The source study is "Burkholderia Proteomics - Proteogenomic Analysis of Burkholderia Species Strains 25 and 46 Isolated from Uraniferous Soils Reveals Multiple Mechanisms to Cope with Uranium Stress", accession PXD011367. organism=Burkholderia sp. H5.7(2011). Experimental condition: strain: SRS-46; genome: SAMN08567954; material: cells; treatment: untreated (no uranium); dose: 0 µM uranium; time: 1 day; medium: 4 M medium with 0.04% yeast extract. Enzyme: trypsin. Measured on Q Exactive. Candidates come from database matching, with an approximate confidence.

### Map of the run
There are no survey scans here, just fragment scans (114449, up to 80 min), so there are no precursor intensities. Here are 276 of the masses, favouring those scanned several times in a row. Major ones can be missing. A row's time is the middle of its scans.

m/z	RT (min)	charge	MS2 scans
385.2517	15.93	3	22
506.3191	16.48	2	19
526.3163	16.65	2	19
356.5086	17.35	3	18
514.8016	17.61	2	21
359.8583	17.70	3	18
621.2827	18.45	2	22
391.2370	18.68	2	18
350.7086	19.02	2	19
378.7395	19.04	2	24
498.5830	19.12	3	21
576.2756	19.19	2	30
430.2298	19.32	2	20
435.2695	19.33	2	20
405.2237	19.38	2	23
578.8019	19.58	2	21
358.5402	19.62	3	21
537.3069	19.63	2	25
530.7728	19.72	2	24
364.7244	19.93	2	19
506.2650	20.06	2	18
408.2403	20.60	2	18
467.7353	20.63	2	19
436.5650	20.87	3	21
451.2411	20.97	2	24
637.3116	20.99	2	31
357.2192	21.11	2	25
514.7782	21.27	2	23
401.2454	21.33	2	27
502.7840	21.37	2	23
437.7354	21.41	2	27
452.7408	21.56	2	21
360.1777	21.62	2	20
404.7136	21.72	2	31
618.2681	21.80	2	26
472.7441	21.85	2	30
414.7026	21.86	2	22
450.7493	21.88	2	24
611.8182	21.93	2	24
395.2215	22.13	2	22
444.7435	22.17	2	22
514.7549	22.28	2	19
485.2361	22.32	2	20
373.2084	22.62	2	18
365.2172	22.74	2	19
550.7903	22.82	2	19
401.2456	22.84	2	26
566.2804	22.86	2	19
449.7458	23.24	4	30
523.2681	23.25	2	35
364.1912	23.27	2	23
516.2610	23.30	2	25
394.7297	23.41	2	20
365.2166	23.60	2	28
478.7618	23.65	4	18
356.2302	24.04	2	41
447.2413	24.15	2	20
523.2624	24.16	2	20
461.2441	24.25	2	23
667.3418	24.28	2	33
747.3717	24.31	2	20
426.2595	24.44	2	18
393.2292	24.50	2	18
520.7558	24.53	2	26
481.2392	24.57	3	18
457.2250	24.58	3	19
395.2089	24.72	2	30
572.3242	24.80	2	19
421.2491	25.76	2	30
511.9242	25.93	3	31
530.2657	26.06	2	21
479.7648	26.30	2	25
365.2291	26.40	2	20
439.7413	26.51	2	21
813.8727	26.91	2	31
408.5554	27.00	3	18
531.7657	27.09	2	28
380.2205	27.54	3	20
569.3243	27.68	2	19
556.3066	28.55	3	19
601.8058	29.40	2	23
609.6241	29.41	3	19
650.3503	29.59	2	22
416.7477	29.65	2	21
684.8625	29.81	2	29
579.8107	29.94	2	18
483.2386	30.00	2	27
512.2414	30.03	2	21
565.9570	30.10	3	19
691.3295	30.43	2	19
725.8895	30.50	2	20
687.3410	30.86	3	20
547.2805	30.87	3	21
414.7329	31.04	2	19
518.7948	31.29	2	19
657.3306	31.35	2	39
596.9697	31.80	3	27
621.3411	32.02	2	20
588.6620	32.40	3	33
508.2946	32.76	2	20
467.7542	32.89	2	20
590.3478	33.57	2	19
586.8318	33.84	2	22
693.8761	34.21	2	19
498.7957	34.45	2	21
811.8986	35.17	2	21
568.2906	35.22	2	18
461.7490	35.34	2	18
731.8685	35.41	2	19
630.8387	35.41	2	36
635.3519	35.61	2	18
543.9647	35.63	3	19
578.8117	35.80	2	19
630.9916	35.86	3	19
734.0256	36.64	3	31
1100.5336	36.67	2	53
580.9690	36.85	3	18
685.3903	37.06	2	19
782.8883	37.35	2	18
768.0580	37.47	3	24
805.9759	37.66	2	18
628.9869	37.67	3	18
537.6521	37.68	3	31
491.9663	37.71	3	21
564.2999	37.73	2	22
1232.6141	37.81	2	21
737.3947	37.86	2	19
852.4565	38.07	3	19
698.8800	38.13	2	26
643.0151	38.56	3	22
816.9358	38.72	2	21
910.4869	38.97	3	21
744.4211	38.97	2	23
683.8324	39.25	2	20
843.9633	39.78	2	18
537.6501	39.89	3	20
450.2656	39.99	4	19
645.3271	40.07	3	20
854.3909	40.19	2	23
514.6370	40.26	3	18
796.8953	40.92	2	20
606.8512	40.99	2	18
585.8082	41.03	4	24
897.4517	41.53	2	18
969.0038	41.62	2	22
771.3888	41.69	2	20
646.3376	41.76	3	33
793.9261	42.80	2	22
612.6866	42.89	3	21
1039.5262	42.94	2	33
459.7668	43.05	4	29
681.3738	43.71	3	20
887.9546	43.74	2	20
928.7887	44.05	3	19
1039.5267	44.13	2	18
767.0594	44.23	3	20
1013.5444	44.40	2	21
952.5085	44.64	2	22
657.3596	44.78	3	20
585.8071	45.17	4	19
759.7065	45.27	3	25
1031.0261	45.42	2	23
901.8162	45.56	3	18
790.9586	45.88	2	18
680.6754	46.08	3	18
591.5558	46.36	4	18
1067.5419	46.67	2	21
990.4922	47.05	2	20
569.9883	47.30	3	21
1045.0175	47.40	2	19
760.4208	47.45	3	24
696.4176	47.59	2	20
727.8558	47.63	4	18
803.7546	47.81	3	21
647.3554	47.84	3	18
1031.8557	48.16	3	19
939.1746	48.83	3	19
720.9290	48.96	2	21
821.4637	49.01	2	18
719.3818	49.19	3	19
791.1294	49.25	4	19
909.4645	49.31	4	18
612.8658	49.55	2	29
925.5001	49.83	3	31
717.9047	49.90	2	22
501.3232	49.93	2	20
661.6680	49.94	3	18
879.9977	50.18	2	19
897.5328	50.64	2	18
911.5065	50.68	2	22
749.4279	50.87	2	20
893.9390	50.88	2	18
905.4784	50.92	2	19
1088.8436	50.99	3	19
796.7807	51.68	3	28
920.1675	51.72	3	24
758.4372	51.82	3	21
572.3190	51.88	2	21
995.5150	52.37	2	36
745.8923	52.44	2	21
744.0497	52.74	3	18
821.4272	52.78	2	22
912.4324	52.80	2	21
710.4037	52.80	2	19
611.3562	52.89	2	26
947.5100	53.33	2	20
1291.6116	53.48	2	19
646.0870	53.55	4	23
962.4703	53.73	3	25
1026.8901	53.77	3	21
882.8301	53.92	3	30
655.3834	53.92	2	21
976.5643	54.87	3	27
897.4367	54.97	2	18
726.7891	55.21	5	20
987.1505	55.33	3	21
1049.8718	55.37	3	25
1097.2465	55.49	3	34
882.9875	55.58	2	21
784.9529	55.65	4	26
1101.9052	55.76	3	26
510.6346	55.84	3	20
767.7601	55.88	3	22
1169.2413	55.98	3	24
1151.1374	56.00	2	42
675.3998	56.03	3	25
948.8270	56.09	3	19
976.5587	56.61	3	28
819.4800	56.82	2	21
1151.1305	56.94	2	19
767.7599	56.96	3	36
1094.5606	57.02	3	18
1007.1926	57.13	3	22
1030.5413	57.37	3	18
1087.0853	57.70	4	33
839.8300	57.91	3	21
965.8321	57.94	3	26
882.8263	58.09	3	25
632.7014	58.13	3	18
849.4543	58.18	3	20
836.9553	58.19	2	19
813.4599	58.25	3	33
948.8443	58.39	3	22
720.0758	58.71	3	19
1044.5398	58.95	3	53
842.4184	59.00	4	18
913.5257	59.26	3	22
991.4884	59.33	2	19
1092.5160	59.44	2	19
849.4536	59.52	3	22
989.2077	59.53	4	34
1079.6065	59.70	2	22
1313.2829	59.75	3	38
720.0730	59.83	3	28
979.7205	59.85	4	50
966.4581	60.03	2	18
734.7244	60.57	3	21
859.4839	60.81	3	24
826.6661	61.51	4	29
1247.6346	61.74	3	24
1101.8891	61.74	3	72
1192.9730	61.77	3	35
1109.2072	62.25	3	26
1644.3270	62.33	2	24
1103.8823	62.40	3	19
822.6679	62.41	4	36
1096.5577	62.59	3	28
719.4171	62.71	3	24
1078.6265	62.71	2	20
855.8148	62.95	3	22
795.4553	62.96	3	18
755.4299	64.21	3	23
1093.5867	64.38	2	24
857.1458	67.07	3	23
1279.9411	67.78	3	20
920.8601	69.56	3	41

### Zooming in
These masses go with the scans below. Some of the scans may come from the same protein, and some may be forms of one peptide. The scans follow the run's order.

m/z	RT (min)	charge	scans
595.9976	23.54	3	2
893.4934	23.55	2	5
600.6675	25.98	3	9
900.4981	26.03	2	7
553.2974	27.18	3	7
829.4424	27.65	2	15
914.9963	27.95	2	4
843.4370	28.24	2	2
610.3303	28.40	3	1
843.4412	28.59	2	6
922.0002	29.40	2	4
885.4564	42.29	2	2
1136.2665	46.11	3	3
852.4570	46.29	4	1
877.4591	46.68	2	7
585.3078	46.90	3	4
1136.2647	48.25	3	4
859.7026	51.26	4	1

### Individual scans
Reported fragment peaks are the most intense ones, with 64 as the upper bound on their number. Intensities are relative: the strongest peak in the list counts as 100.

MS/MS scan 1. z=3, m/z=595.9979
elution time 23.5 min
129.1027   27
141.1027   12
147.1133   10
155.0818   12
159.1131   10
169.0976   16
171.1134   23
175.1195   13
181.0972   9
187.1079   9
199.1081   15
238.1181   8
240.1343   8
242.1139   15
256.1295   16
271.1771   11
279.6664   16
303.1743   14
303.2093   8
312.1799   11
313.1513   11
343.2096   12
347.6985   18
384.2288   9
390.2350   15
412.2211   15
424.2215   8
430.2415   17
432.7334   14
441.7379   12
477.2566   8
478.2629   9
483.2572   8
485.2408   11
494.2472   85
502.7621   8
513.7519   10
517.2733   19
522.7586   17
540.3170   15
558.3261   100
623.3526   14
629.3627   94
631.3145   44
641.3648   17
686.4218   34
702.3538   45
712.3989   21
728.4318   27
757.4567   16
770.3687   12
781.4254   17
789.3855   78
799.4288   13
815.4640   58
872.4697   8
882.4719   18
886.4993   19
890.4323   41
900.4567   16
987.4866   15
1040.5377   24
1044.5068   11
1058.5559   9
Top candidate: KAAPATTASTASVAPASGVK
Conf.: 0.99
Source protein: Histone H1 (hctB, A0A1Z3YNU5, Burkholderia cepacia)
Annotated peaks: 147.1133 [y(1)] | 390.2350 [y(4)] | 558.3261 [y(6)] | 279.6664 [y(6) 2+] | 629.3627 [y(7)] | 728.4318 [y(8)] | 815.4640 [y(9)] | 886.4993 [y(10)] | 271.1771 [b(3)] | 540.3170 [b(6)] | 641.3648 [b(7)] | 712.3989 [b(8)] | 799.4288 [b(9)] | 1058.5559 [b(12)] | 129.1027 [y(1)-H2O] | 187.1079 [y(4)-NH3 2+] | 623.3526 [b(7)-H2O] | 312.1799 [b(7)-H2O 2+] | 347.6985 [b(8)-H2O 2+] | 781.4254 [b(9)-H2O] | 882.4719 [b(10)-H2O] | 441.7379 [b(10)-H2O 2+] | 477.2566 [b(11)-H2O 2+] | 1040.5377 [b(12)-H2O] | 141.1027 [internal-AP-CO] | 169.0976 [internal-AP] | 171.1134 [internal-VA] | 238.1181 [internal-PAS-H2O] | 240.1343 [internal-AAP] | 256.1295 [internal-PAS] | 313.1513 [internal-PASG] | 412.2211 [internal-PASGV]

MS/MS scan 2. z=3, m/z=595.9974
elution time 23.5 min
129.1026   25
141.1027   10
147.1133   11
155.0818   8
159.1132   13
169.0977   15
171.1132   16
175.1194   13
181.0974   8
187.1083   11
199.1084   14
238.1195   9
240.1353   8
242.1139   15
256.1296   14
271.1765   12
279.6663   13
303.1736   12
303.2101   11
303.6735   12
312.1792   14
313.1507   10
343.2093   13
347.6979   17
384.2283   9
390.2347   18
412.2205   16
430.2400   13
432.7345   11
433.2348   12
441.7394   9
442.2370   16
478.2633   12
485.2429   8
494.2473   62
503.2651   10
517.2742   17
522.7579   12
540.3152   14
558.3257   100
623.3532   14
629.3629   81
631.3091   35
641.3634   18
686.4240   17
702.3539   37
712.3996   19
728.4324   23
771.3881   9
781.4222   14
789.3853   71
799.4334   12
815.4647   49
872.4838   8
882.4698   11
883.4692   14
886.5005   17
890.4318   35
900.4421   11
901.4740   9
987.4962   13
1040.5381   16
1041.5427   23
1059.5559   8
The same precursor as scan 1 and at about the same time. Shared peaks include that scan's y(1), y(4), y(6), y(6) 2+, y(7), y(8), y(9) and y(10).
Top candidate: KAAPATTASTASVAPASGVK
Conf.: 0.99
Source protein: Histone H1 (hctB, A0A1Z3YNU5, Burkholderia cepacia)
Annotated peaks: 147.1133 [y(1)] | 390.2347 [y(4)] | 558.3257 [y(6)] | 279.6663 [y(6) 2+] | 629.3629 [y(7)] | 728.4324 [y(8)] | 815.4647 [y(9)] | 886.5005 [y(10)] | 271.1765 [b(3)] | 540.3152 [b(6)] | 641.3634 [b(7)] | 712.3996 [b(8)] | 799.4334 [b(9)] | 129.1026 [y(1)-H2O] | 187.1083 [y(4)-NH3 2+] | 623.3532 [b(7)-H2O] | 312.1792 [b(7)-H2O 2+] | 347.6979 [b(8)-H2O 2+] | 781.4222 [b(9)-H2O] | 882.4698 [b(10)-H2O] | 441.7394 [b(10)-H2O 2+] | 1040.5381 [b(12)-H2O] | 141.1027 [internal-AP-CO] | 169.0977 [internal-AP] | 171.1132 [internal-VA] | 238.1195 [internal-PAS-H2O] | 240.1353 [internal-AAP] | 256.1296 [internal-PAS] | 313.1507 [internal-PASG] | 412.2205 [internal-PASGV]

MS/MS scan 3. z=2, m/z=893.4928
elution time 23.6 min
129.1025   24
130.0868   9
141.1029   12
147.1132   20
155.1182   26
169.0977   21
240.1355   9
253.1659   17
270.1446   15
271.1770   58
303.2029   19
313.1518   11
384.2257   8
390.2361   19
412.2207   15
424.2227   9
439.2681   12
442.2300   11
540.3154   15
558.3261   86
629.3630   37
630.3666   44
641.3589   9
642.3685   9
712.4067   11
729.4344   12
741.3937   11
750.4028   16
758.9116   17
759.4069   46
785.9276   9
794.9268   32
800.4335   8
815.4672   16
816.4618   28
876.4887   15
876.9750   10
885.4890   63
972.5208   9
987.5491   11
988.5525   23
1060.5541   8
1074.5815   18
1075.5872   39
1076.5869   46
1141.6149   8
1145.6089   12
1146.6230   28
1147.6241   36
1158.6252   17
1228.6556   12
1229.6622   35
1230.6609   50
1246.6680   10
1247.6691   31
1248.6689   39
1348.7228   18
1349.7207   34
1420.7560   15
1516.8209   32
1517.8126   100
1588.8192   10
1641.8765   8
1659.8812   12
The same neutral mass as scan 2, at another charge and at about the same time. Recurring here: that scan's b(6), b(7), b(8), y(1), y(4), y(6), y(7) and y(9).
Top candidate: KAAPATTASTASVAPASGVK
Conf.: 0.99
Source protein: Histone H1 (hctB, A0A1Z3YNU5, Burkholderia cepacia)
Annotated peaks: 147.1132 [y(1)] | 303.2029 [y(3)] | 390.2361 [y(4)] | 558.3261 [y(6)] | 629.3630 [y(7)] | 815.4672 [y(9)] | 987.5491 [y(11)] | 1074.5815 [y(12)] | 1145.6089 [y(13)] | 1246.6680 [y(14)] | 271.1770 [b(3)] | 439.2681 [b(5)] | 540.3154 [b(6)] | 641.3589 [b(7)] | 712.4067 [b(8)] | 1228.6556 [b(14)] | 129.1025 [y(1)-H2O] | 130.0868 [y(1)-NH3] | 253.1659 [b(3)-H2O] | 442.2300 [b(10)-NH3 2+] | 240.1355 [internal-AAP] | 270.1446 [internal-PAT] | 313.1518 [internal-PASG] | 412.2207 [internal-PASGV]

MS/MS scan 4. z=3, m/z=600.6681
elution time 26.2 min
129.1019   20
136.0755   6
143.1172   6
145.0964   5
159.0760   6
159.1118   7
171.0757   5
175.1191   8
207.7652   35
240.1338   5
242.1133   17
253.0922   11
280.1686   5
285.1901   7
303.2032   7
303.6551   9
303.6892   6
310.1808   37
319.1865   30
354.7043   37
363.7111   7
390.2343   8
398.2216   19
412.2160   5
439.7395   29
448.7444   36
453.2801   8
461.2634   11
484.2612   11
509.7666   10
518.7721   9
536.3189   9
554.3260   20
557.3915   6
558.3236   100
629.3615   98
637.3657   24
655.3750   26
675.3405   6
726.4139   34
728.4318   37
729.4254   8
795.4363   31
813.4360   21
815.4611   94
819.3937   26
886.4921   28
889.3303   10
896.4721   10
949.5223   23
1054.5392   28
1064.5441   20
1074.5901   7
Compared with scan 1, this peptide measures about 14.01 Da heavier. Recurring here: scan 1's y(4), y(6), y(7), y(8), y(9) and y(10). Shifted by that mass: that scan's b(3) to 285.1901, b(6) to 554.3260, b(7) to 655.3750, b(8) to 726.4139, b(9) to 813.4360.
Top candidate: K(me)AAPATTASTASVAPASGVK
Conf.: 0.85
Lower-ranked matches: something unlisted (0.15)
Source protein: Histone H1 (hctB, A0A1Z3YNU5, Burkholderia cepacia)
Annotated peaks: 303.2032 [y(3)] | 390.2343 [y(4)] | 461.2634 [y(5)] | 558.3236 [y(6)] | 629.3615 [y(7)] | 728.4318 [y(8)] | 815.4611 [y(9)] | 886.4921 [y(10)] | 1074.5901 [y(12)] | 285.1901 [b(3)] | 453.2801 [b(5)] | 554.3260 [b(6)] | 655.3750 [b(7)] | 726.4139 [b(8)] | 363.7111 [b(8) 2+] | 813.4360 [b(9)] | 129.1019 [y(1)-H2O] | 536.3189 [b(6)-H2O] | 637.3657 [b(7)-H2O] | 319.1865 [b(7)-H2O 2+] | 354.7043 [b(8)-H2O 2+] | 795.4363 [b(9)-H2O] | 398.2216 [b(9)-H2O 2+] | 896.4721 [b(10)-H2O] | 448.7444 [b(10)-H2O 2+] | 484.2612 [b(11)-H2O 2+] | 1054.5392 [b(12)-H2O] | 159.0760 [internal-AS] | 240.1338 [internal-AAP] | 412.2160 [internal-PASGV]

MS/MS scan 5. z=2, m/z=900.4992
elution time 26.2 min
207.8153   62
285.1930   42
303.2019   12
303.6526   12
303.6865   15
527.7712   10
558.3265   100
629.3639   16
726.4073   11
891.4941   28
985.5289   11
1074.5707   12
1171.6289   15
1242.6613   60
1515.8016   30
Top candidate: K(me)AAPATTASTASVAPASGVK
Conf.: 0.40
Lower-ranked matches: something unlisted (0.60)
Source protein: Histone H1 (hctB, A0A1Z3YNU5, Burkholderia cepacia), if the peptide is right
Annotated peaks: 303.2019 [y(3)] | 558.3265 [y(6)] | 629.3639 [y(7)] | 1074.5707 [y(12)] | 1515.8016 [y(17)] | 285.1930 [b(3)] | 726.4073 [b(8)] | 985.5289 [b(11)] | 1171.6289 [b(13)] | 1242.6613 [b(14)] | 527.7712 [b(12)-H2O 2+] | 891.4941 [precursor-H2O 2+]

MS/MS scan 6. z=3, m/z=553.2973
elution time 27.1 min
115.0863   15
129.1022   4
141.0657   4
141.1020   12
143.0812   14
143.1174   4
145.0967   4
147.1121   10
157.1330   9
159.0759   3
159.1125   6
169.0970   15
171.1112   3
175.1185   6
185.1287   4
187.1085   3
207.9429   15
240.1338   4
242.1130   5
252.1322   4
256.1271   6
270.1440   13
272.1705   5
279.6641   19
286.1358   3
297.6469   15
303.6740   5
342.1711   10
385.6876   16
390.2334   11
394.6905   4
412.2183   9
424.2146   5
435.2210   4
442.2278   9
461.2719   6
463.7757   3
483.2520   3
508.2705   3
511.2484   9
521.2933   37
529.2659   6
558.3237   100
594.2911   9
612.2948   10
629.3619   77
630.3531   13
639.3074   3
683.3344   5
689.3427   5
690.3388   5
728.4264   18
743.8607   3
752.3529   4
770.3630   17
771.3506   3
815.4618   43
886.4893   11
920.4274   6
Compared with scan 2, the neutral mass is about 128.10 Da lighter. Recurring here: scan 2's y(1), y(4), y(6), y(6) 2+, y(7), y(8), y(9) and y(10). Moved by the same mass: that scan's b(3) to 143.0812 (b(2) here), b(6) to 412.2183 (b(5) here).
Top candidate: AAPATTASTASVAPASGVK
Conf.: 0.99
Source protein: Histone H1 (hctB, A0A1Z3YNU5, Burkholderia cepacia)
Annotated peaks: 147.1121 [y(1)] | 390.2334 [y(4)] | 461.2719 [y(5)] | 558.3237 [y(6)] | 279.6641 [y(6) 2+] | 629.3619 [y(7)] | 728.4264 [y(8)] | 815.4618 [y(9)] | 886.4893 [y(10)] | 143.0812 [b(2)] | 240.1338 [b(3)] | 412.2183 [b(5)] | 129.1022 [y(1)-H2O] | 187.1085 [y(4)-NH3 2+] | 115.0863 [a(2)] | 141.0657 [internal-AS-H2O] | 141.1020 [internal-AP-CO] | 143.1174 [internal-VA-CO] | 159.0759 [internal-AS] | 169.0970 [internal-AP] | 171.1112 [internal-VA] | 252.1322 [internal-PAT-H2O] | 256.1271 [internal-PAS] | 270.1440 [internal-PAT] | 442.2278 [internal-PATTA]

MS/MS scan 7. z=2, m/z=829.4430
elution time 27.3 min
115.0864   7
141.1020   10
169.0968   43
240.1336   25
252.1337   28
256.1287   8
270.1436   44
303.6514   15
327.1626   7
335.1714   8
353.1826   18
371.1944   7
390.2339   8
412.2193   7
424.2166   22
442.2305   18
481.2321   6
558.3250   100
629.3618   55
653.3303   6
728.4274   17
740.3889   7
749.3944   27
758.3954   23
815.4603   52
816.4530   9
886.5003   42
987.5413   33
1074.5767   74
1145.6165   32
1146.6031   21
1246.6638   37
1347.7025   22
Same neutral mass as scan 6, at another charge and at about the same time. Recurring here: that scan's b(3), b(5), y(4), y(6), y(7), y(8), y(9) and y(10).
Top candidate: AAPATTASTASVAPASGVK
Conf.: 0.99
Source protein: Histone H1 (hctB, A0A1Z3YNU5, Burkholderia cepacia)
Annotated peaks: 390.2339 [y(4)] | 558.3250 [y(6)] | 629.3618 [y(7)] | 728.4274 [y(8)] | 815.4603 [y(9)] | 886.5003 [y(10)] | 987.5413 [y(11)] | 1074.5767 [y(12)] | 1145.6165 [y(13)] | 1246.6638 [y(14)] | 1347.7025 [y(15)] | 758.3954 [y(17) 2+] | 240.1336 [b(3)] | 412.2193 [b(5)] | 749.3944 [y(17)-H2O 2+] | 653.3303 [b(8)-H2O] | 115.0864 [a(2)] | 141.1020 [internal-AP-CO] | 169.0968 [internal-AP] | 252.1337 [internal-PAT-H2O] | 256.1287 [internal-PAS] | 270.1436 [internal-PAT] | 371.1944 [internal-PATT] | 442.2305 [internal-PATTA]

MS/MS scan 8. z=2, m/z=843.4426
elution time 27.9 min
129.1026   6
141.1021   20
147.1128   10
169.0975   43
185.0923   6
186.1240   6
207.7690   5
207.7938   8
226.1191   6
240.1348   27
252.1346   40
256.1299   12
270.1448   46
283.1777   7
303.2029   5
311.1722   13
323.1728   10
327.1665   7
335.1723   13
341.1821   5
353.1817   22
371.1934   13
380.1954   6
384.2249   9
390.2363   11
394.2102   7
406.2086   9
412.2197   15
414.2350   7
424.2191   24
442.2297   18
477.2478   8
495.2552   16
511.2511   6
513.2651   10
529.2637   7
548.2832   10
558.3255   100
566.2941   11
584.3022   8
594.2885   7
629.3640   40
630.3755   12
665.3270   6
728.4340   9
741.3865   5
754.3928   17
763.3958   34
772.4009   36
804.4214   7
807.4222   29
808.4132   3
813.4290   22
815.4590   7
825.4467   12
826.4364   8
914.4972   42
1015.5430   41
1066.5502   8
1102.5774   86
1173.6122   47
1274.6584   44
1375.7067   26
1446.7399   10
Compared with scan 7, this peptide measures about 28.00 Da heavier. The peaks in common include that scan's b(3), b(5), y(4), y(6), y(7) and y(8). Moved by the same mass: that scan's y(10) to 914.4972, y(11) to 1015.5430, y(12) to 1102.5774, y(13) to 1173.6122, y(14) to 1274.6584.
Top candidate: AAPATTASTAS(fo)VAPASGVK
Conf.: 0.85
Lower-ranked matches: something unlisted (0.15)
Source protein: Histone H1 (hctB, A0A1Z3YNU5, Burkholderia cepacia)
Annotated peaks: 147.1128 [y(1)] | 303.2029 [y(3)] | 390.2363 [y(4)] | 558.3255 [y(6)] | 629.3640 [y(7)] | 728.4340 [y(8)] | 914.4972 [y(10)] | 1015.5430 [y(11)] | 1102.5774 [y(12)] | 1173.6122 [y(13)] | 1274.6584 [y(14)] | 1375.7067 [y(15)] | 1446.7399 [y(16)] | 772.4009 [y(17) 2+] | 240.1348 [b(3)] | 311.1722 [b(4)] | 412.2197 [b(5)] | 513.2651 [b(6)] | 584.3022 [b(7)] | 129.1026 [y(1)-H2O] | 825.4467 [y(9)-H2O] | 826.4364 [y(9)-NH3] | 763.3958 [y(17)-H2O 2+] | 394.2102 [b(5)-H2O] | 495.2552 [b(6)-H2O] | 566.2941 [b(7)-H2O] | 283.1777 [a(4)] | 384.2249 [a(5)] | 141.1021 [internal-AP-CO] | 169.0975 [internal-AP] | 252.1346 [internal-PAT-H2O] | 256.1299 [internal-PAS] | 270.1448 [internal-PAT] | 327.1665 [internal-APAS] | 341.1821 [internal-APAT] | 371.1934 [internal-PATT] | 442.2297 [internal-PATTA] | 529.2637 [internal-PATTAS]

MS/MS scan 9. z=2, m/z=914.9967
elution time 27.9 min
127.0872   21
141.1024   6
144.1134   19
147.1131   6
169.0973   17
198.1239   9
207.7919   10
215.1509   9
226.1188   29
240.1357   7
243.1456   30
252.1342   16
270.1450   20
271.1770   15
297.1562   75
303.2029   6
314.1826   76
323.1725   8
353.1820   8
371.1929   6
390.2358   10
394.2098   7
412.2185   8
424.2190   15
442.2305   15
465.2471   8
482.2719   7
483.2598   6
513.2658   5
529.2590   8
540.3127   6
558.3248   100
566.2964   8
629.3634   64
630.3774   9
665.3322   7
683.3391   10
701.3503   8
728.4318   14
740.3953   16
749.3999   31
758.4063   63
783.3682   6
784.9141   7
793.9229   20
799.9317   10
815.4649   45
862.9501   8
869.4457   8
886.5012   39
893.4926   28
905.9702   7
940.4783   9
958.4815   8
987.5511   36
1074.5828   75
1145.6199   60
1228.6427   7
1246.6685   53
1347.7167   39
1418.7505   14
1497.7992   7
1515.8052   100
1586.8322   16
Compared with scan 1, the neutral mass is about 43.01 Da heavier. The peaks in common include that scan's y(1), y(4), y(6), y(7), y(8), y(9) and y(10). Shifted by that mass: that scan's b(3) to 314.1826.
Top candidate: K(carb)AAPATTASTASVAPASGVK
Conf.: 0.80
Lower-ranked matches: (carb)-KAAPATTASTASVAPASGVK (0.10)
Positional isomers that this scan does not fully resolve.
Source protein: Histone H1 (hctB, A0A1Z3YNU5, Burkholderia cepacia)
Annotated peaks (best match): 147.1131 [y(1)] | 303.2029 [y(3)] | 390.2358 [y(4)] | 558.3248 [y(6)] | 629.3634 [y(7)] | 728.4318 [y(8)] | 815.4649 [y(9)] | 886.5012 [y(10)] | 987.5511 [y(11)] | 1074.5828 [y(12)] | 1145.6199 [y(13)] | 1246.6685 [y(14)] | 1347.7167 [y(15)] | 1418.7505 [y(16)] | 1515.8052 [y(17)] | 758.4063 [y(17) 2+] | 1586.8322 [y(18)] | 793.9229 [y(18) 2+] | 243.1456 [b(2)] | 314.1826 [b(3)] | 482.2719 [b(5)] | 540.3127 [y(6)-H2O] | 1497.7992 [y(17)-H2O] | 749.3999 [y(17)-H2O 2+] | 784.9141 [y(18)-H2O 2+] | 226.1188 [b(2)-NH3] | 297.1562 [b(3)-NH3] | 394.2098 [b(4)-NH3] | 465.2471 [b(5)-NH3] | 566.2964 [b(6)-NH3] | 144.1134 [a(1)] | 215.1509 [a(2)] | 141.1024 [internal-AP-CO] | 169.0973 [internal-AP] | 240.1357 [internal-AAP] | 252.1342 [internal-PAT-H2O] | 270.1450 [internal-PAT] | 371.1929 [internal-PATT] | 412.2185 [internal-PASGV] | 442.2305 [internal-PATTA] | 529.2590 [internal-PATTAS]

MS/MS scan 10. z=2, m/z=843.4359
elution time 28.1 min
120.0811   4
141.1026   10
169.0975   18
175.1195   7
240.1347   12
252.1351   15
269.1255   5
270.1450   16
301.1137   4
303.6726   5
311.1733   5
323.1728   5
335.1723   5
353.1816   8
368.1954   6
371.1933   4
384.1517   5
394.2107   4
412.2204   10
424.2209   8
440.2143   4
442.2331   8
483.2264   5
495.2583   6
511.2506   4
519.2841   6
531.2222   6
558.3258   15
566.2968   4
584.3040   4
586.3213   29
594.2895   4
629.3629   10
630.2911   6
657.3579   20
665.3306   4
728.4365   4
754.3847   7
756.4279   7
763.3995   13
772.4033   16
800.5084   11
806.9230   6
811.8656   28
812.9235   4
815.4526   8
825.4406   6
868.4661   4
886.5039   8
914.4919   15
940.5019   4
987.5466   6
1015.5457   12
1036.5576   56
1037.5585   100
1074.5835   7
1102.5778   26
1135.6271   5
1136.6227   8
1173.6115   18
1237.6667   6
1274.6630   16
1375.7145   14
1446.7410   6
Same precursor as scan 8 and at about the same time. A modification may sit on another residue here, which would move the fragments between the two sites. Shared peaks include scan 8's y(10), y(11), y(12), y(13), y(14), y(15), y(16) and y(17) 2+.
Top candidate: AAPATTASTASVAPAS(fo)GVK
Conf.: 0.60
Lower-ranked matches: AAPATTAST(fo)ASVAPASGVK (0.10); AAPATTAS(fo)TASVAPASGVK (0.05); AAPATTASTAS(fo)VAPASGVK (0.05); something unlisted (0.20)
Positional isomers that this scan does not fully resolve.
Source protein: Histone H1 (hctB, A0A1Z3YNU5, Burkholderia cepacia)
Annotated peaks (best match): 586.3213 [y(6)] | 657.3579 [y(7)] | 756.4279 [y(8)] | 914.4919 [y(10)] | 1015.5457 [y(11)] | 1102.5778 [y(12)] | 1173.6115 [y(13)] | 1274.6630 [y(14)] | 1375.7145 [y(15)] | 1446.7410 [y(16)] | 772.4033 [y(17) 2+] | 240.1347 [b(3)] | 311.1733 [b(4)] | 412.2204 [b(5)] | 584.3040 [b(7)] | 763.3995 [y(17)-H2O 2+] | 394.2107 [b(5)-H2O] | 495.2583 [b(6)-H2O] | 566.2968 [b(7)-H2O] | 252.1351 [internal-PAT-H2O] | 270.1450 [internal-PAT] | 371.1933 [internal-PATT] | 440.2143 [internal-PAS(fo)GV] | 442.2331 [internal-PATTA]

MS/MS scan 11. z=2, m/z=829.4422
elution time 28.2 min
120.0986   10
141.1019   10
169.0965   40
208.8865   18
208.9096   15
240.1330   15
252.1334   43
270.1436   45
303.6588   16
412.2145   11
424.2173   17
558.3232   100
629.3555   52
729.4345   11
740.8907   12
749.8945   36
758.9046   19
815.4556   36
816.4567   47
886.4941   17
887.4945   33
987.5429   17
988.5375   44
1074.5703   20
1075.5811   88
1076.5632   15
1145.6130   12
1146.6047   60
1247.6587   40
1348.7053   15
The same neutral mass as scan 6, in a different charge state. Shared peaks include scan 6's b(3), b(5), y(6), y(7), y(9) and y(10).
Top candidate: AAPATTASTASVAPASGVK
Conf.: 0.99
Source protein: Histone H1 (hctB, A0A1Z3YNU5, Burkholderia cepacia)
Annotated peaks: 558.3232 [y(6)] | 629.3555 [y(7)] | 815.4556 [y(9)] | 886.4941 [y(10)] | 987.5429 [y(11)] | 1074.5703 [y(12)] | 1145.6130 [y(13)] | 240.1330 [b(3)] | 412.2145 [b(5)] | 749.8945 [y(17)-NH3 2+] | 252.1334 [internal-PAT-H2O] | 270.1436 [internal-PAT]

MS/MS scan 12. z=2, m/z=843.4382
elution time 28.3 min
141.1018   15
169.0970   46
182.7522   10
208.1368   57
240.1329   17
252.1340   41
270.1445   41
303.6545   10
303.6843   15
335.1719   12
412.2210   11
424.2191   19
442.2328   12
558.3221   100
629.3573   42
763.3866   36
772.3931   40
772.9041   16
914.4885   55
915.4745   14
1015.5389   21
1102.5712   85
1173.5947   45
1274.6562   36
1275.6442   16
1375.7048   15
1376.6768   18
The same precursor as scan 8 and at about the same time. The peaks in common include that scan's y(6), y(7), y(10), y(11), y(12), y(13), y(14) and y(15).
Top candidate: AAPATTASTAS(fo)VAPASGVK
Conf.: 0.75
Lower-ranked matches: AAPATTAST(fo)ASVAPASGVK (0.10); something unlisted (0.15)
Positional isomers that this scan does not fully resolve.
Source protein: Histone H1 (hctB, A0A1Z3YNU5, Burkholderia cepacia)
Annotated peaks (best match): 558.3221 [y(6)] | 629.3573 [y(7)] | 914.4885 [y(10)] | 1015.5389 [y(11)] | 1102.5712 [y(12)] | 1173.5947 [y(13)] | 1274.6562 [y(14)] | 1375.7048 [y(15)] | 240.1329 [b(3)] | 412.2210 [b(5)] | 772.3931 [b(9)] | 763.3866 [y(17)-H2O 2+] | 141.1018 [internal-AP-CO] | 169.0970 [internal-AP] | 252.1340 [internal-PAT-H2O] | 270.1445 [internal-PAT]

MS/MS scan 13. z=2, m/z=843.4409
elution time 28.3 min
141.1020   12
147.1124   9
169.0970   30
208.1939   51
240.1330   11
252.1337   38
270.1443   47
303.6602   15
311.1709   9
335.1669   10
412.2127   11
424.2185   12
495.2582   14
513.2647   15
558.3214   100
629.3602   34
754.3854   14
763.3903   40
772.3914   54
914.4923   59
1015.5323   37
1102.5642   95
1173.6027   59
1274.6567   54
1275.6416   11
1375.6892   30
Same precursor as scan 8 and at about the same time. The peaks in common include that scan's y(6), y(7), y(10), y(11), y(12), y(13), y(14) and y(15).
Top candidate: AAPATTASTAS(fo)VAPASGVK
Conf.: 0.80
Lower-ranked matches: AAPATTAST(fo)ASVAPASGVK (0.05); something unlisted (0.15)
Positional isomers that this scan does not fully resolve.
Source protein: Histone H1 (hctB, A0A1Z3YNU5, Burkholderia cepacia)
Annotated peaks (best match): 147.1124 [y(1)] | 558.3214 [y(6)] | 629.3602 [y(7)] | 914.4923 [y(10)] | 1015.5323 [y(11)] | 1102.5642 [y(12)] | 1173.6027 [y(13)] | 1274.6567 [y(14)] | 1375.6892 [y(15)] | 240.1330 [b(3)] | 311.1709 [b(4)] | 412.2127 [b(5)] | 513.2647 [b(6)] | 772.3914 [b(9)] | 763.3903 [y(17)-H2O 2+] | 495.2582 [b(6)-H2O] | 141.1020 [internal-AP-CO] | 169.0970 [internal-AP] | 252.1337 [internal-PAT-H2O] | 270.1443 [internal-PAT]

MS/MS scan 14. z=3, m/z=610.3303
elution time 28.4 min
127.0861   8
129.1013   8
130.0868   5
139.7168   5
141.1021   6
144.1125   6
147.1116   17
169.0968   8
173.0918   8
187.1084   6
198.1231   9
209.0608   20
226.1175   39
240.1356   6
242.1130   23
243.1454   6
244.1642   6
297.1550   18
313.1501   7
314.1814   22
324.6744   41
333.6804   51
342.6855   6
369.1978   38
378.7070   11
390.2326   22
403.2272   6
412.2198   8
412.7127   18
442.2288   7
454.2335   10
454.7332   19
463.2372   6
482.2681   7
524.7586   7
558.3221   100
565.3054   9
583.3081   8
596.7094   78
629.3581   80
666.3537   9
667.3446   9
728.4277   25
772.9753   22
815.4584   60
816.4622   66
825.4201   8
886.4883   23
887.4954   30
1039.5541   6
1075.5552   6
Against scan 1, the neutral mass is about 43.00 Da heavier. Recurring here: scan 1's y(1), y(4), y(6), y(7), y(8), y(9) and y(10). Shifted by that mass: scan 1's b(3) to 314.1814, b(6) to 583.3081.
Top candidate: K(carb)AAPATTASTASVAPASGVK
Conf.: 0.70
Lower-ranked matches: (carb)-KAAPATTASTASVAPASGVK (0.20)
Positional isomers that this scan does not fully resolve.
Source protein: Histone H1 (hctB, A0A1Z3YNU5, Burkholderia cepacia)
Annotated peaks (best match): 147.1116 [y(1)] | 390.2326 [y(4)] | 558.3221 [y(6)] | 629.3581 [y(7)] | 728.4277 [y(8)] | 815.4584 [y(9)] | 886.4883 [y(10)] | 243.1454 [b(2)] | 314.1814 [b(3)] | 482.2681 [b(5)] | 583.3081 [b(6)] | 342.6855 [b(7) 2+] | 129.1013 [y(1)-H2O] | 130.0868 [y(1)-NH3] | 187.1084 [y(4)-NH3 2+] | 226.1175 [b(2)-NH3] | 297.1550 [b(3)-NH3] | 565.3054 [b(6)-H2O] | 666.3537 [b(7)-H2O] | 667.3446 [b(7)-NH3] | 333.6804 [b(7)-H2O 2+] | 369.1978 [b(8)-H2O 2+] | 412.7127 [b(9)-H2O 2+] | 463.2372 [b(10)-H2O 2+] | 144.1125 [a(1)] | 141.1021 [internal-AP-CO] | 169.0968 [internal-AP] | 173.0918 [internal-AT] | 313.1501 [internal-PASG] | 412.2198 [internal-PASGV] | 442.2288 [internal-PATTA]

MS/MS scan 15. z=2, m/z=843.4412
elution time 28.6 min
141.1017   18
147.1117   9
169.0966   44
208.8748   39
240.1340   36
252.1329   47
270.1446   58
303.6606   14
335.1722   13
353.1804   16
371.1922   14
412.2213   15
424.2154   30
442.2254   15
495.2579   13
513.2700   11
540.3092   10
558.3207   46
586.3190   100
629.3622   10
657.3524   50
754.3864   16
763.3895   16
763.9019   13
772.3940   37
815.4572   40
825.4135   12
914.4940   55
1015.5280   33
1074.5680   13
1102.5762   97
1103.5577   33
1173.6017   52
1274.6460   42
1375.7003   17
The same precursor as scan 8. A modification may sit on another residue here, which would move the fragments between the two sites. Recurring here: scan 8's b(6), y(1), y(10), y(11), y(12), y(13), y(14) and y(15).
Top candidate: AAPATTASTASVAPAS(fo)GVK
Conf.: 0.60
Lower-ranked matches: AAPATTAST(fo)ASVAPASGVK (0.10); AAPATTASTAS(fo)VAPASGVK (0.10); something unlisted (0.20)
Positional isomers that this scan does not fully resolve.
Source protein: Histone H1 (hctB, A0A1Z3YNU5, Burkholderia cepacia), if the peptide is right
Annotated peaks (best match): 147.1117 [y(1)] | 586.3190 [y(6)] | 657.3524 [y(7)] | 914.4940 [y(10)] | 1015.5280 [y(11)] | 1102.5762 [y(12)] | 1173.6017 [y(13)] | 1274.6460 [y(14)] | 1375.7003 [y(15)] | 240.1340 [b(3)] | 412.2213 [b(5)] | 513.2700 [b(6)] | 772.3940 [b(9)] | 763.3895 [y(17)-H2O 2+] | 763.9019 [y(17)-NH3 2+] | 495.2579 [b(6)-H2O] | 754.3864 [b(9)-H2O] | 825.4135 [b(10)-H2O] | 141.1017 [internal-AP-CO] | 169.0966 [internal-AP] | 252.1329 [internal-PAT-H2O] | 270.1446 [internal-PAT] | 371.1922 [internal-PATT]

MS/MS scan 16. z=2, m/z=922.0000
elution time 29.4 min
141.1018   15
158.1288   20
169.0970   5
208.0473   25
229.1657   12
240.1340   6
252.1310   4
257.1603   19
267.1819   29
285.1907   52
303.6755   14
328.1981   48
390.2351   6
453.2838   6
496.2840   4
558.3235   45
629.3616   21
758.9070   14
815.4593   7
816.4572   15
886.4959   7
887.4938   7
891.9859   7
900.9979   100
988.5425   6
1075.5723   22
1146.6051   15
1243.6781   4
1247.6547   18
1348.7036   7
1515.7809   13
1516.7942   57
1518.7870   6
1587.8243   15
Top candidate: (cam)-KAAPATTASTASVAPASGVK
Conf.: 0.35
Lower-ranked matches: something unlisted (0.65)
Source protein: Histone H1 (hctB, A0A1Z3YNU5, Burkholderia cepacia), if the peptide is right
Annotated peaks: 390.2351 [y(4)] | 558.3235 [y(6)] | 629.3616 [y(7)] | 815.4593 [y(9)] | 886.4959 [y(10)] | 1515.7809 [y(17)] | 257.1603 [b(2)] | 328.1981 [b(3)] | 496.2840 [b(5)] | 285.1907 [y(3)-H2O] | 240.1340 [b(2)-NH3] | 158.1288 [a(1)] | 229.1657 [a(2)] | 887.4938 [y(10) isotope]

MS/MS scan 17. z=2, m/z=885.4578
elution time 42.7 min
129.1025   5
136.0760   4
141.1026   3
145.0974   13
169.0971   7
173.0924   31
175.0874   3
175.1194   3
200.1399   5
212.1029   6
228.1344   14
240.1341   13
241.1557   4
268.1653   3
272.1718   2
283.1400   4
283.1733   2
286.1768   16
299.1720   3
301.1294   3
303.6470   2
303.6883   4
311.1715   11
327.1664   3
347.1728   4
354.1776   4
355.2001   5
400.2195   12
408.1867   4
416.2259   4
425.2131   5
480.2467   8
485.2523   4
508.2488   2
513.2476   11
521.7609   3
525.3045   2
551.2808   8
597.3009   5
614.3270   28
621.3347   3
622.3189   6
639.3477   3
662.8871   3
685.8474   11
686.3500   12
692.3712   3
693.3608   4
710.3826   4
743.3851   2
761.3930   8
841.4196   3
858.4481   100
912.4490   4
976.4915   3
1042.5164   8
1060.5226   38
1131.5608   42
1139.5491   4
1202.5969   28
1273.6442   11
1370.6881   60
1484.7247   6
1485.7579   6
Top candidate: TALNPAAAW(ox)PFPTGSRP
Conf.: 0.90
Source protein: Histone H1 (hctB, A0A1Z3YNU5, Burkholderia cepacia)
Annotated peaks: 272.1718 [y(2)] | 416.2259 [y(4)] | 614.3270 [y(6)] | 761.3930 [y(7)] | 858.4481 [y(8)] | 1060.5226 [y(9)] | 1131.5608 [y(10)] | 1202.5969 [y(11)] | 1273.6442 [y(12)] | 1370.6881 [y(13)] | 685.8474 [y(13) 2+] | 1484.7247 [y(14)] | 173.0924 [b(2)] | 286.1768 [b(3)] | 400.2195 [b(4)] | 639.3477 [b(7)] | 710.3826 [b(8)] | 597.3009 [y(6)-NH3] | 743.3851 [y(7)-H2O] | 841.4196 [y(8)-NH3] | 1042.5164 [y(9)-H2O] | 521.7609 [y(9)-H2O 2+] | 268.1653 [b(3)-H2O] | 480.2467 [b(5)-NH3] | 551.2808 [b(6)-NH3] | 621.3347 [b(7)-H2O] | 622.3189 [b(7)-NH3] | 692.3712 [b(8)-H2O] | 693.3608 [b(8)-NH3] | 1139.5491 [b(11)-NH3] | 145.0974 [a(2)] | 141.1026 [internal-PA-CO] | 169.0971 [internal-PA] | 200.1399 [internal-LN-CO] | 212.1029 [internal-NP] | 228.1344 [internal-LN] | 240.1341 [internal-PAA] | 283.1400 [internal-NPA] | 299.1720 [internal-ALN] | 311.1715 [internal-PAAA] | 354.1776 [internal-NPAA] | 513.2476 [internal-PAAAW(ox)] | 686.3500 [y(13) 2+ isotope]

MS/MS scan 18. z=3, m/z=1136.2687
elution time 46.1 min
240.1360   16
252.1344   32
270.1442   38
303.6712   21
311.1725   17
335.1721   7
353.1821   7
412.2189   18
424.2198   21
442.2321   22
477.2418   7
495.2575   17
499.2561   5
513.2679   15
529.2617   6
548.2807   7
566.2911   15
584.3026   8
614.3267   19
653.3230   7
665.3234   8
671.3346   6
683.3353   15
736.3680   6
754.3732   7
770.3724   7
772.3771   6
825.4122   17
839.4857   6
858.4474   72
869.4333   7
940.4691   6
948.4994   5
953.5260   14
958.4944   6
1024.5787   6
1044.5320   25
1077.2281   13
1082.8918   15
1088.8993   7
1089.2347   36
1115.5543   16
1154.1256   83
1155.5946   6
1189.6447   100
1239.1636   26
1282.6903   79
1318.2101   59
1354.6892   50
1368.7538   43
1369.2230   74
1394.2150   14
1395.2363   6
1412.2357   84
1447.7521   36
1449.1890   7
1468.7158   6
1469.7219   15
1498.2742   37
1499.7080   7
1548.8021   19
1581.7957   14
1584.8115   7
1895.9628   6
Against scan 6, the neutral mass is about 1748.91 Da heavier. Shared peaks include that scan's b(3) and b(5). Shifted by that mass, divided by the ion's charge: scan 6's y(6) 2+ to 1154.1256 (y(23) 2+ here).
Top candidate: AAPATTASTASVAPASGVK(me)TALNPAAAWPFPTGSRP
Conf.: 0.80
Lower-ranked matches: something unlisted (0.20)
Source protein: Histone H1 (hctB, A0A1Z3YNU5, Burkholderia cepacia), if the peptide is right
Annotated peaks: 614.3267 [y(6)] | 858.4474 [y(8)] | 1044.5320 [y(9)] | 1115.5543 [y(10)] | 1354.6892 [y(13)] | 1468.7158 [y(14)] | 1581.7957 [y(15)] | 948.4994 [y(18) 2+] | 1154.1256 [y(23) 2+] | 1189.6447 [y(24) 2+] | 1239.1636 [y(25) 2+] | 1282.6903 [y(26) 2+] | 1318.2101 [y(27) 2+] | 1368.7538 [y(28) 2+] | 1412.2357 [y(29) 2+] | 1447.7521 [y(30) 2+] | 1498.2742 [y(31) 2+] | 1548.8021 [y(32) 2+] | 1088.8993 [y(34) 3+] | 240.1360 [b(3)] | 311.1725 [b(4)] | 412.2189 [b(5)] | 513.2679 [b(6)] | 584.3026 [b(7)] | 671.3346 [b(8)] | 772.3771 [b(9)] | 499.2561 [y(5)-H2O] | 495.2575 [b(6)-H2O] | 566.2911 [b(7)-H2O] | 653.3230 [b(8)-H2O] | 754.3732 [b(9)-H2O] | 825.4122 [b(10)-H2O] | 252.1344 [internal-PAT-H2O] | 270.1442 [internal-PAT] | 442.2321 [internal-PATTA] | 529.2617 [internal-PATTAS]

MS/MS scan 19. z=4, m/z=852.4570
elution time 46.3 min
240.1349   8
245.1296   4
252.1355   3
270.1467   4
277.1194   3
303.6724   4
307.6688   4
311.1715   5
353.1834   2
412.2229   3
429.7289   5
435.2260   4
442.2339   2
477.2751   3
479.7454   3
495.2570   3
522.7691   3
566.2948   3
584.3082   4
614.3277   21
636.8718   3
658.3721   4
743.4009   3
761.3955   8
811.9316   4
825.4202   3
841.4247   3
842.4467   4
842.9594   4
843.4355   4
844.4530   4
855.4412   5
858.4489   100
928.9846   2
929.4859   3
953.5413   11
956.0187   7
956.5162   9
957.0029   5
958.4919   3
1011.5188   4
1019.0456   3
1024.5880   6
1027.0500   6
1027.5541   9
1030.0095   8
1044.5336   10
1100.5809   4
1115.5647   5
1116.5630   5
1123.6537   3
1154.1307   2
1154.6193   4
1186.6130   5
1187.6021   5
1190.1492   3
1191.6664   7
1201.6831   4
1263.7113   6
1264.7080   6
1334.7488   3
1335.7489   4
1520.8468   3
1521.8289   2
Top candidate: AAPATTASTASVAPASGVK(me)TALNPAAAWPFPTGSRP
Conf.: 0.35
Lower-ranked matches: something unlisted (0.65)
Source protein: Histone H1 (hctB, A0A1Z3YNU5, Burkholderia cepacia), if the peptide is right
Annotated peaks: 614.3277 [y(6)] | 307.6688 [y(6) 2+] | 761.3955 [y(7)] | 858.4489 [y(8)] | 429.7289 [y(8) 2+] | 1044.5336 [y(9)] | 522.7691 [y(9) 2+] | 1115.5647 [y(10)] | 1186.6130 [y(11)] | 1154.1307 [y(23) 2+] | 240.1349 [b(3)] | 311.1715 [b(4)] | 412.2229 [b(5)] | 584.3082 [b(7)] | 843.4355 [b(10)] | 1027.0500 [b(23) 2+] | 841.4247 [y(8)-NH3] | 495.2570 [b(6)-H2O] | 566.2948 [b(7)-H2O] | 825.4202 [b(10)-H2O] | 1011.5188 [b(12)-H2O] | 245.1296 [internal-PF] | 252.1355 [internal-PAT-H2O] | 270.1467 [internal-PAT] | 442.2339 [internal-PATTA] | 1027.5541 [b(23) 2+ isotope] | 1116.5630 [y(10) isotope]

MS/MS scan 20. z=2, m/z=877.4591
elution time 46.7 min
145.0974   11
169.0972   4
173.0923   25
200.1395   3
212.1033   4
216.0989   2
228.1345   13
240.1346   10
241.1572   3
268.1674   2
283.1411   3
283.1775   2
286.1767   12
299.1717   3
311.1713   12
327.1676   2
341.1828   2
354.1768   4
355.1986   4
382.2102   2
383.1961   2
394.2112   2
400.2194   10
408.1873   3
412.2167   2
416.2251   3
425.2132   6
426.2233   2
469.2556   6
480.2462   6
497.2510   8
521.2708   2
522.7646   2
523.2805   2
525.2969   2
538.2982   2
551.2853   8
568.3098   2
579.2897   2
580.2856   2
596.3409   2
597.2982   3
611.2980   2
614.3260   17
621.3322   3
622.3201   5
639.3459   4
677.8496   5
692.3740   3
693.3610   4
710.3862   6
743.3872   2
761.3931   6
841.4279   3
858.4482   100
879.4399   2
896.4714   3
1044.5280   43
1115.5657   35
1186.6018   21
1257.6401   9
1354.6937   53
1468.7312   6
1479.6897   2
Relative to scan 17, the neutral mass is about 16.00 Da lighter. The peaks in common include that scan's b(3), b(4), b(7), b(8), y(4), y(6), y(7) and y(8). Moved by the same mass: that scan's y(9) to 1044.5280, y(10) to 1115.5657, y(11) to 1186.6018, y(12) to 1257.6401, y(13) to 1354.6937.
Top candidate: TALNPAAAWPFPTGSRP
Conf.: 0.99
Source protein: Histone H1 (hctB, A0A1Z3YNU5, Burkholderia cepacia)
Annotated peaks: 416.2251 [y(4)] | 614.3260 [y(6)] | 761.3931 [y(7)] | 858.4482 [y(8)] | 1044.5280 [y(9)] | 522.7646 [y(9) 2+] | 1115.5657 [y(10)] | 1186.6018 [y(11)] | 1257.6401 [y(12)] | 1354.6937 [y(13)] | 677.8496 [y(13) 2+] | 1468.7312 [y(14)] | 173.0923 [b(2)] | 286.1767 [b(3)] | 400.2194 [b(4)] | 568.3098 [b(6)] | 639.3459 [b(7)] | 710.3862 [b(8)] | 896.4714 [b(9)] | 597.2982 [y(6)-NH3] | 743.3872 [y(7)-H2O] | 841.4279 [y(8)-NH3] | 268.1674 [b(3)-H2O] | 382.2102 [b(4)-H2O] | 383.1961 [b(4)-NH3] | 480.2462 [b(5)-NH3] | 551.2853 [b(6)-NH3] | 621.3322 [b(7)-H2O] | 622.3201 [b(7)-NH3] | 692.3740 [b(8)-H2O] | 693.3610 [b(8)-NH3] | 879.4399 [b(9)-NH3] | 145.0974 [a(2)] | 169.0972 [internal-PA] | 200.1395 [internal-LN-CO] | 212.1033 [internal-NP] | 228.1345 [internal-LN] | 240.1346 [internal-PAA] | 283.1411 [internal-NPA] | 299.1717 [internal-ALN] | 311.1713 [internal-PAAA] | 354.1768 [internal-NPAA] | 497.2510 [internal-PAAAW]

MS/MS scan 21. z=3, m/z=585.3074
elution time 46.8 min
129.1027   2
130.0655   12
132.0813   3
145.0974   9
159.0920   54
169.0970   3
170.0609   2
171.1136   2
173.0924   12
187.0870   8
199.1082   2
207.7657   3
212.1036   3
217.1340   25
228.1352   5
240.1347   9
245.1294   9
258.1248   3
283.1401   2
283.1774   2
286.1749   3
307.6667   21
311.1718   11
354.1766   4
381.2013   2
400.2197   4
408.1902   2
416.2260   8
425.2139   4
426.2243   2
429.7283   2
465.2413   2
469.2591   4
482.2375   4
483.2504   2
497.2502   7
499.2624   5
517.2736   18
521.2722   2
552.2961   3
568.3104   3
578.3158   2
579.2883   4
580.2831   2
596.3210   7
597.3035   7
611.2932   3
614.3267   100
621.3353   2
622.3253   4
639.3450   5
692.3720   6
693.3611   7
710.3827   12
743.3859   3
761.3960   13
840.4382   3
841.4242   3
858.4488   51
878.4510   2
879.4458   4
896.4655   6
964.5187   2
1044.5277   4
The same neutral mass as scan 20, in a different charge state and at about the same time. The peaks in common include scan 20's b(7), b(8), b(9), y(4), y(6), y(7), y(8) and y(9).
Top candidate: TALNPAAAWPFPTGSRP
Conf.: 0.99
Source protein: Histone H1 (hctB, A0A1Z3YNU5, Burkholderia cepacia)
Annotated peaks: 416.2260 [y(4)] | 517.2736 [y(5)] | 614.3267 [y(6)] | 307.6667 [y(6) 2+] | 761.3960 [y(7)] | 381.2013 [y(7) 2+] | 858.4488 [y(8)] | 429.7283 [y(8) 2+] | 1044.5277 [y(9)] | 173.0924 [b(2)] | 286.1749 [b(3)] | 400.2197 [b(4)] | 568.3104 [b(6)] | 639.3450 [b(7)] | 710.3827 [b(8)] | 896.4655 [b(9)] | 499.2624 [y(5)-H2O] | 596.3210 [y(6)-H2O] | 597.3035 [y(6)-NH3] | 743.3859 [y(7)-H2O] | 840.4382 [y(8)-H2O] | 841.4242 [y(8)-NH3] | 621.3353 [b(7)-H2O] | 622.3253 [b(7)-NH3] | 692.3720 [b(8)-H2O] | 693.3611 [b(8)-NH3] | 878.4510 [b(9)-H2O] | 879.4458 [b(9)-NH3] | 145.0974 [a(2)] | 169.0970 [internal-PA] | 171.1136 [internal-PT-CO] | 199.1082 [internal-PT] | 212.1036 [internal-NP] | 217.1340 [internal-PF-CO] | 228.1352 [internal-LN] | 240.1347 [internal-PAA] | 245.1294 [internal-PF] | 258.1248 [internal-AW] | 283.1401 [internal-NPA] | 311.1718 [internal-PAAA] | 354.1766 [internal-NPAA] | 497.2502 [internal-PAAAW] | 159.0920 [imm. W]

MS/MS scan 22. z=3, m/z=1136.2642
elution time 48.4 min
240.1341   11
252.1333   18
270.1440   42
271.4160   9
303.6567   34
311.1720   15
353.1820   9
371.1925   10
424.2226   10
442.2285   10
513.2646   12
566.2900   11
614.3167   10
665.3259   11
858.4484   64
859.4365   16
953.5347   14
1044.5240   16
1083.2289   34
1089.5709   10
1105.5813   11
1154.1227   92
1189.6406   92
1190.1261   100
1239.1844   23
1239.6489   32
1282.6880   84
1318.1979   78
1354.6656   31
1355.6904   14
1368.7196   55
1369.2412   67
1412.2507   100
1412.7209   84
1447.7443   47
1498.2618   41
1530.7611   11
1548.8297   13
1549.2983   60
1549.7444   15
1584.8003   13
Against scan 20, the neutral mass is about 1652.87 Da heavier. Recurring here: that scan's y(6), y(8), y(9) and y(13).
Top candidate: AAPATTASTASVAPASGVK(me)TALNPAAAWPFPTGSRP
Conf.: 0.55
Lower-ranked matches: something unlisted (0.45)
Source protein: Histone H1 (hctB, A0A1Z3YNU5, Burkholderia cepacia), if the peptide is right
Annotated peaks: 614.3167 [y(6)] | 858.4484 [y(8)] | 1044.5240 [y(9)] | 1354.6656 [y(13)] | 1105.5813 [y(22) 2+] | 1154.1227 [y(23) 2+] | 1189.6406 [y(24) 2+] | 1239.1844 [y(25) 2+] | 1282.6880 [y(26) 2+] | 1318.1979 [y(27) 2+] | 1368.7196 [y(28) 2+] | 1412.2507 [y(29) 2+] | 1447.7443 [y(30) 2+] | 1498.2618 [y(31) 2+] | 1548.8297 [y(32) 2+] | 240.1341 [b(3)] | 311.1720 [b(4)] | 513.2646 [b(6)] | 1355.6904 [b(16)] | 1412.7209 [b(17)] | 1239.6489 [y(12)-H2O] | 566.2900 [b(7)-H2O] | 252.1333 [internal-PAT-H2O] | 270.1440 [internal-PAT] | 371.1925 [internal-PATT] | 442.2285 [internal-PATTA]

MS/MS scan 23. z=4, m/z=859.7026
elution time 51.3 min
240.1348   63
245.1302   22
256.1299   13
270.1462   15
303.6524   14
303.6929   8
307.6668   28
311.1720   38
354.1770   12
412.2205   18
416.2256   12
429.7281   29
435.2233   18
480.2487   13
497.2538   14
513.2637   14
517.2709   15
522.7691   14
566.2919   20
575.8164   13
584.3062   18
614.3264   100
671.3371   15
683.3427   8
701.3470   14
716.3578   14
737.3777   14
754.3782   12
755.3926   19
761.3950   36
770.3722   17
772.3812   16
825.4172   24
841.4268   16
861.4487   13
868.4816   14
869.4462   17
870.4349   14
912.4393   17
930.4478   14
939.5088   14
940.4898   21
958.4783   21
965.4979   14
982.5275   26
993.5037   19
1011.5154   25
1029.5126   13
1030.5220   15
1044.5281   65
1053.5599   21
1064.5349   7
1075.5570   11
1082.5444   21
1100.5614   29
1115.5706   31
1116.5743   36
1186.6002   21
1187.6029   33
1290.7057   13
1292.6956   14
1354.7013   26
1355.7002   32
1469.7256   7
Top candidate: unidentified

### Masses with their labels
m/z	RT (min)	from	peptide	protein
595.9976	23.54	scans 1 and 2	KAAPATTASTASVAPASGVK	hctB
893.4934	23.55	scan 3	KAAPATTASTASVAPASGVK	hctB
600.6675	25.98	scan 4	K(me)AAPATTASTASVAPASGVK	hctB
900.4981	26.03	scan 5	K(me)AAPATTASTASVAPASGVK (only a guess)	hctB, if the peptide is right
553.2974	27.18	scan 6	AAPATTASTASVAPASGVK	hctB
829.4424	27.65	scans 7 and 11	AAPATTASTASVAPASGVK	hctB
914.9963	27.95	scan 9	K(carb)AAPATTASTASVAPASGVK (site uncertain)	hctB
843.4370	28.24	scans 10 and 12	AAPATTASTAS(fo)VAPASGVK (site uncertain)	hctB
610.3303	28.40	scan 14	K(carb)AAPATTASTASVAPASGVK (site uncertain)	hctB
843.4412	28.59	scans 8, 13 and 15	AAPATTASTAS(fo)VAPASGVK	hctB
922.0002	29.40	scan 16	(cam)-KAAPATTASTASVAPASGVK (only a guess)	hctB, if the peptide is right
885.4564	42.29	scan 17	TALNPAAAW(ox)PFPTGSRP	hctB
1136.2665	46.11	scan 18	AAPATTASTASVAPASGVK(me)TALNPAAAWPFPTGSRP (uncertain)	hctB, if the peptide is right
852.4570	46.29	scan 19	AAPATTASTASVAPASGVK(me)TALNPAAAWPFPTGSRP (only a guess)	hctB, if the peptide is right
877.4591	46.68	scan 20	TALNPAAAWPFPTGSRP	hctB
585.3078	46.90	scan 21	TALNPAAAWPFPTGSRP	hctB
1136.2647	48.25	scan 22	AAPATTASTASVAPASGVK(me)TALNPAAAWPFPTGSRP (uncertain)	hctB, if the peptide is right
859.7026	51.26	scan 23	unassigned	-

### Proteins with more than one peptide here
- Scans 1, 2, 3, 4, 6, 7, 8, 9, 10, 11, 12, 13, 14, 17, 20 and 21: 3 peptides of Histone H1 (hctB, A0A1Z3YNU5, Burkholderia cepacia). These scans cover residues 186-222 of its 222 residues. Scans 5, 15, 16, 18, 19 and 22 may belong here too.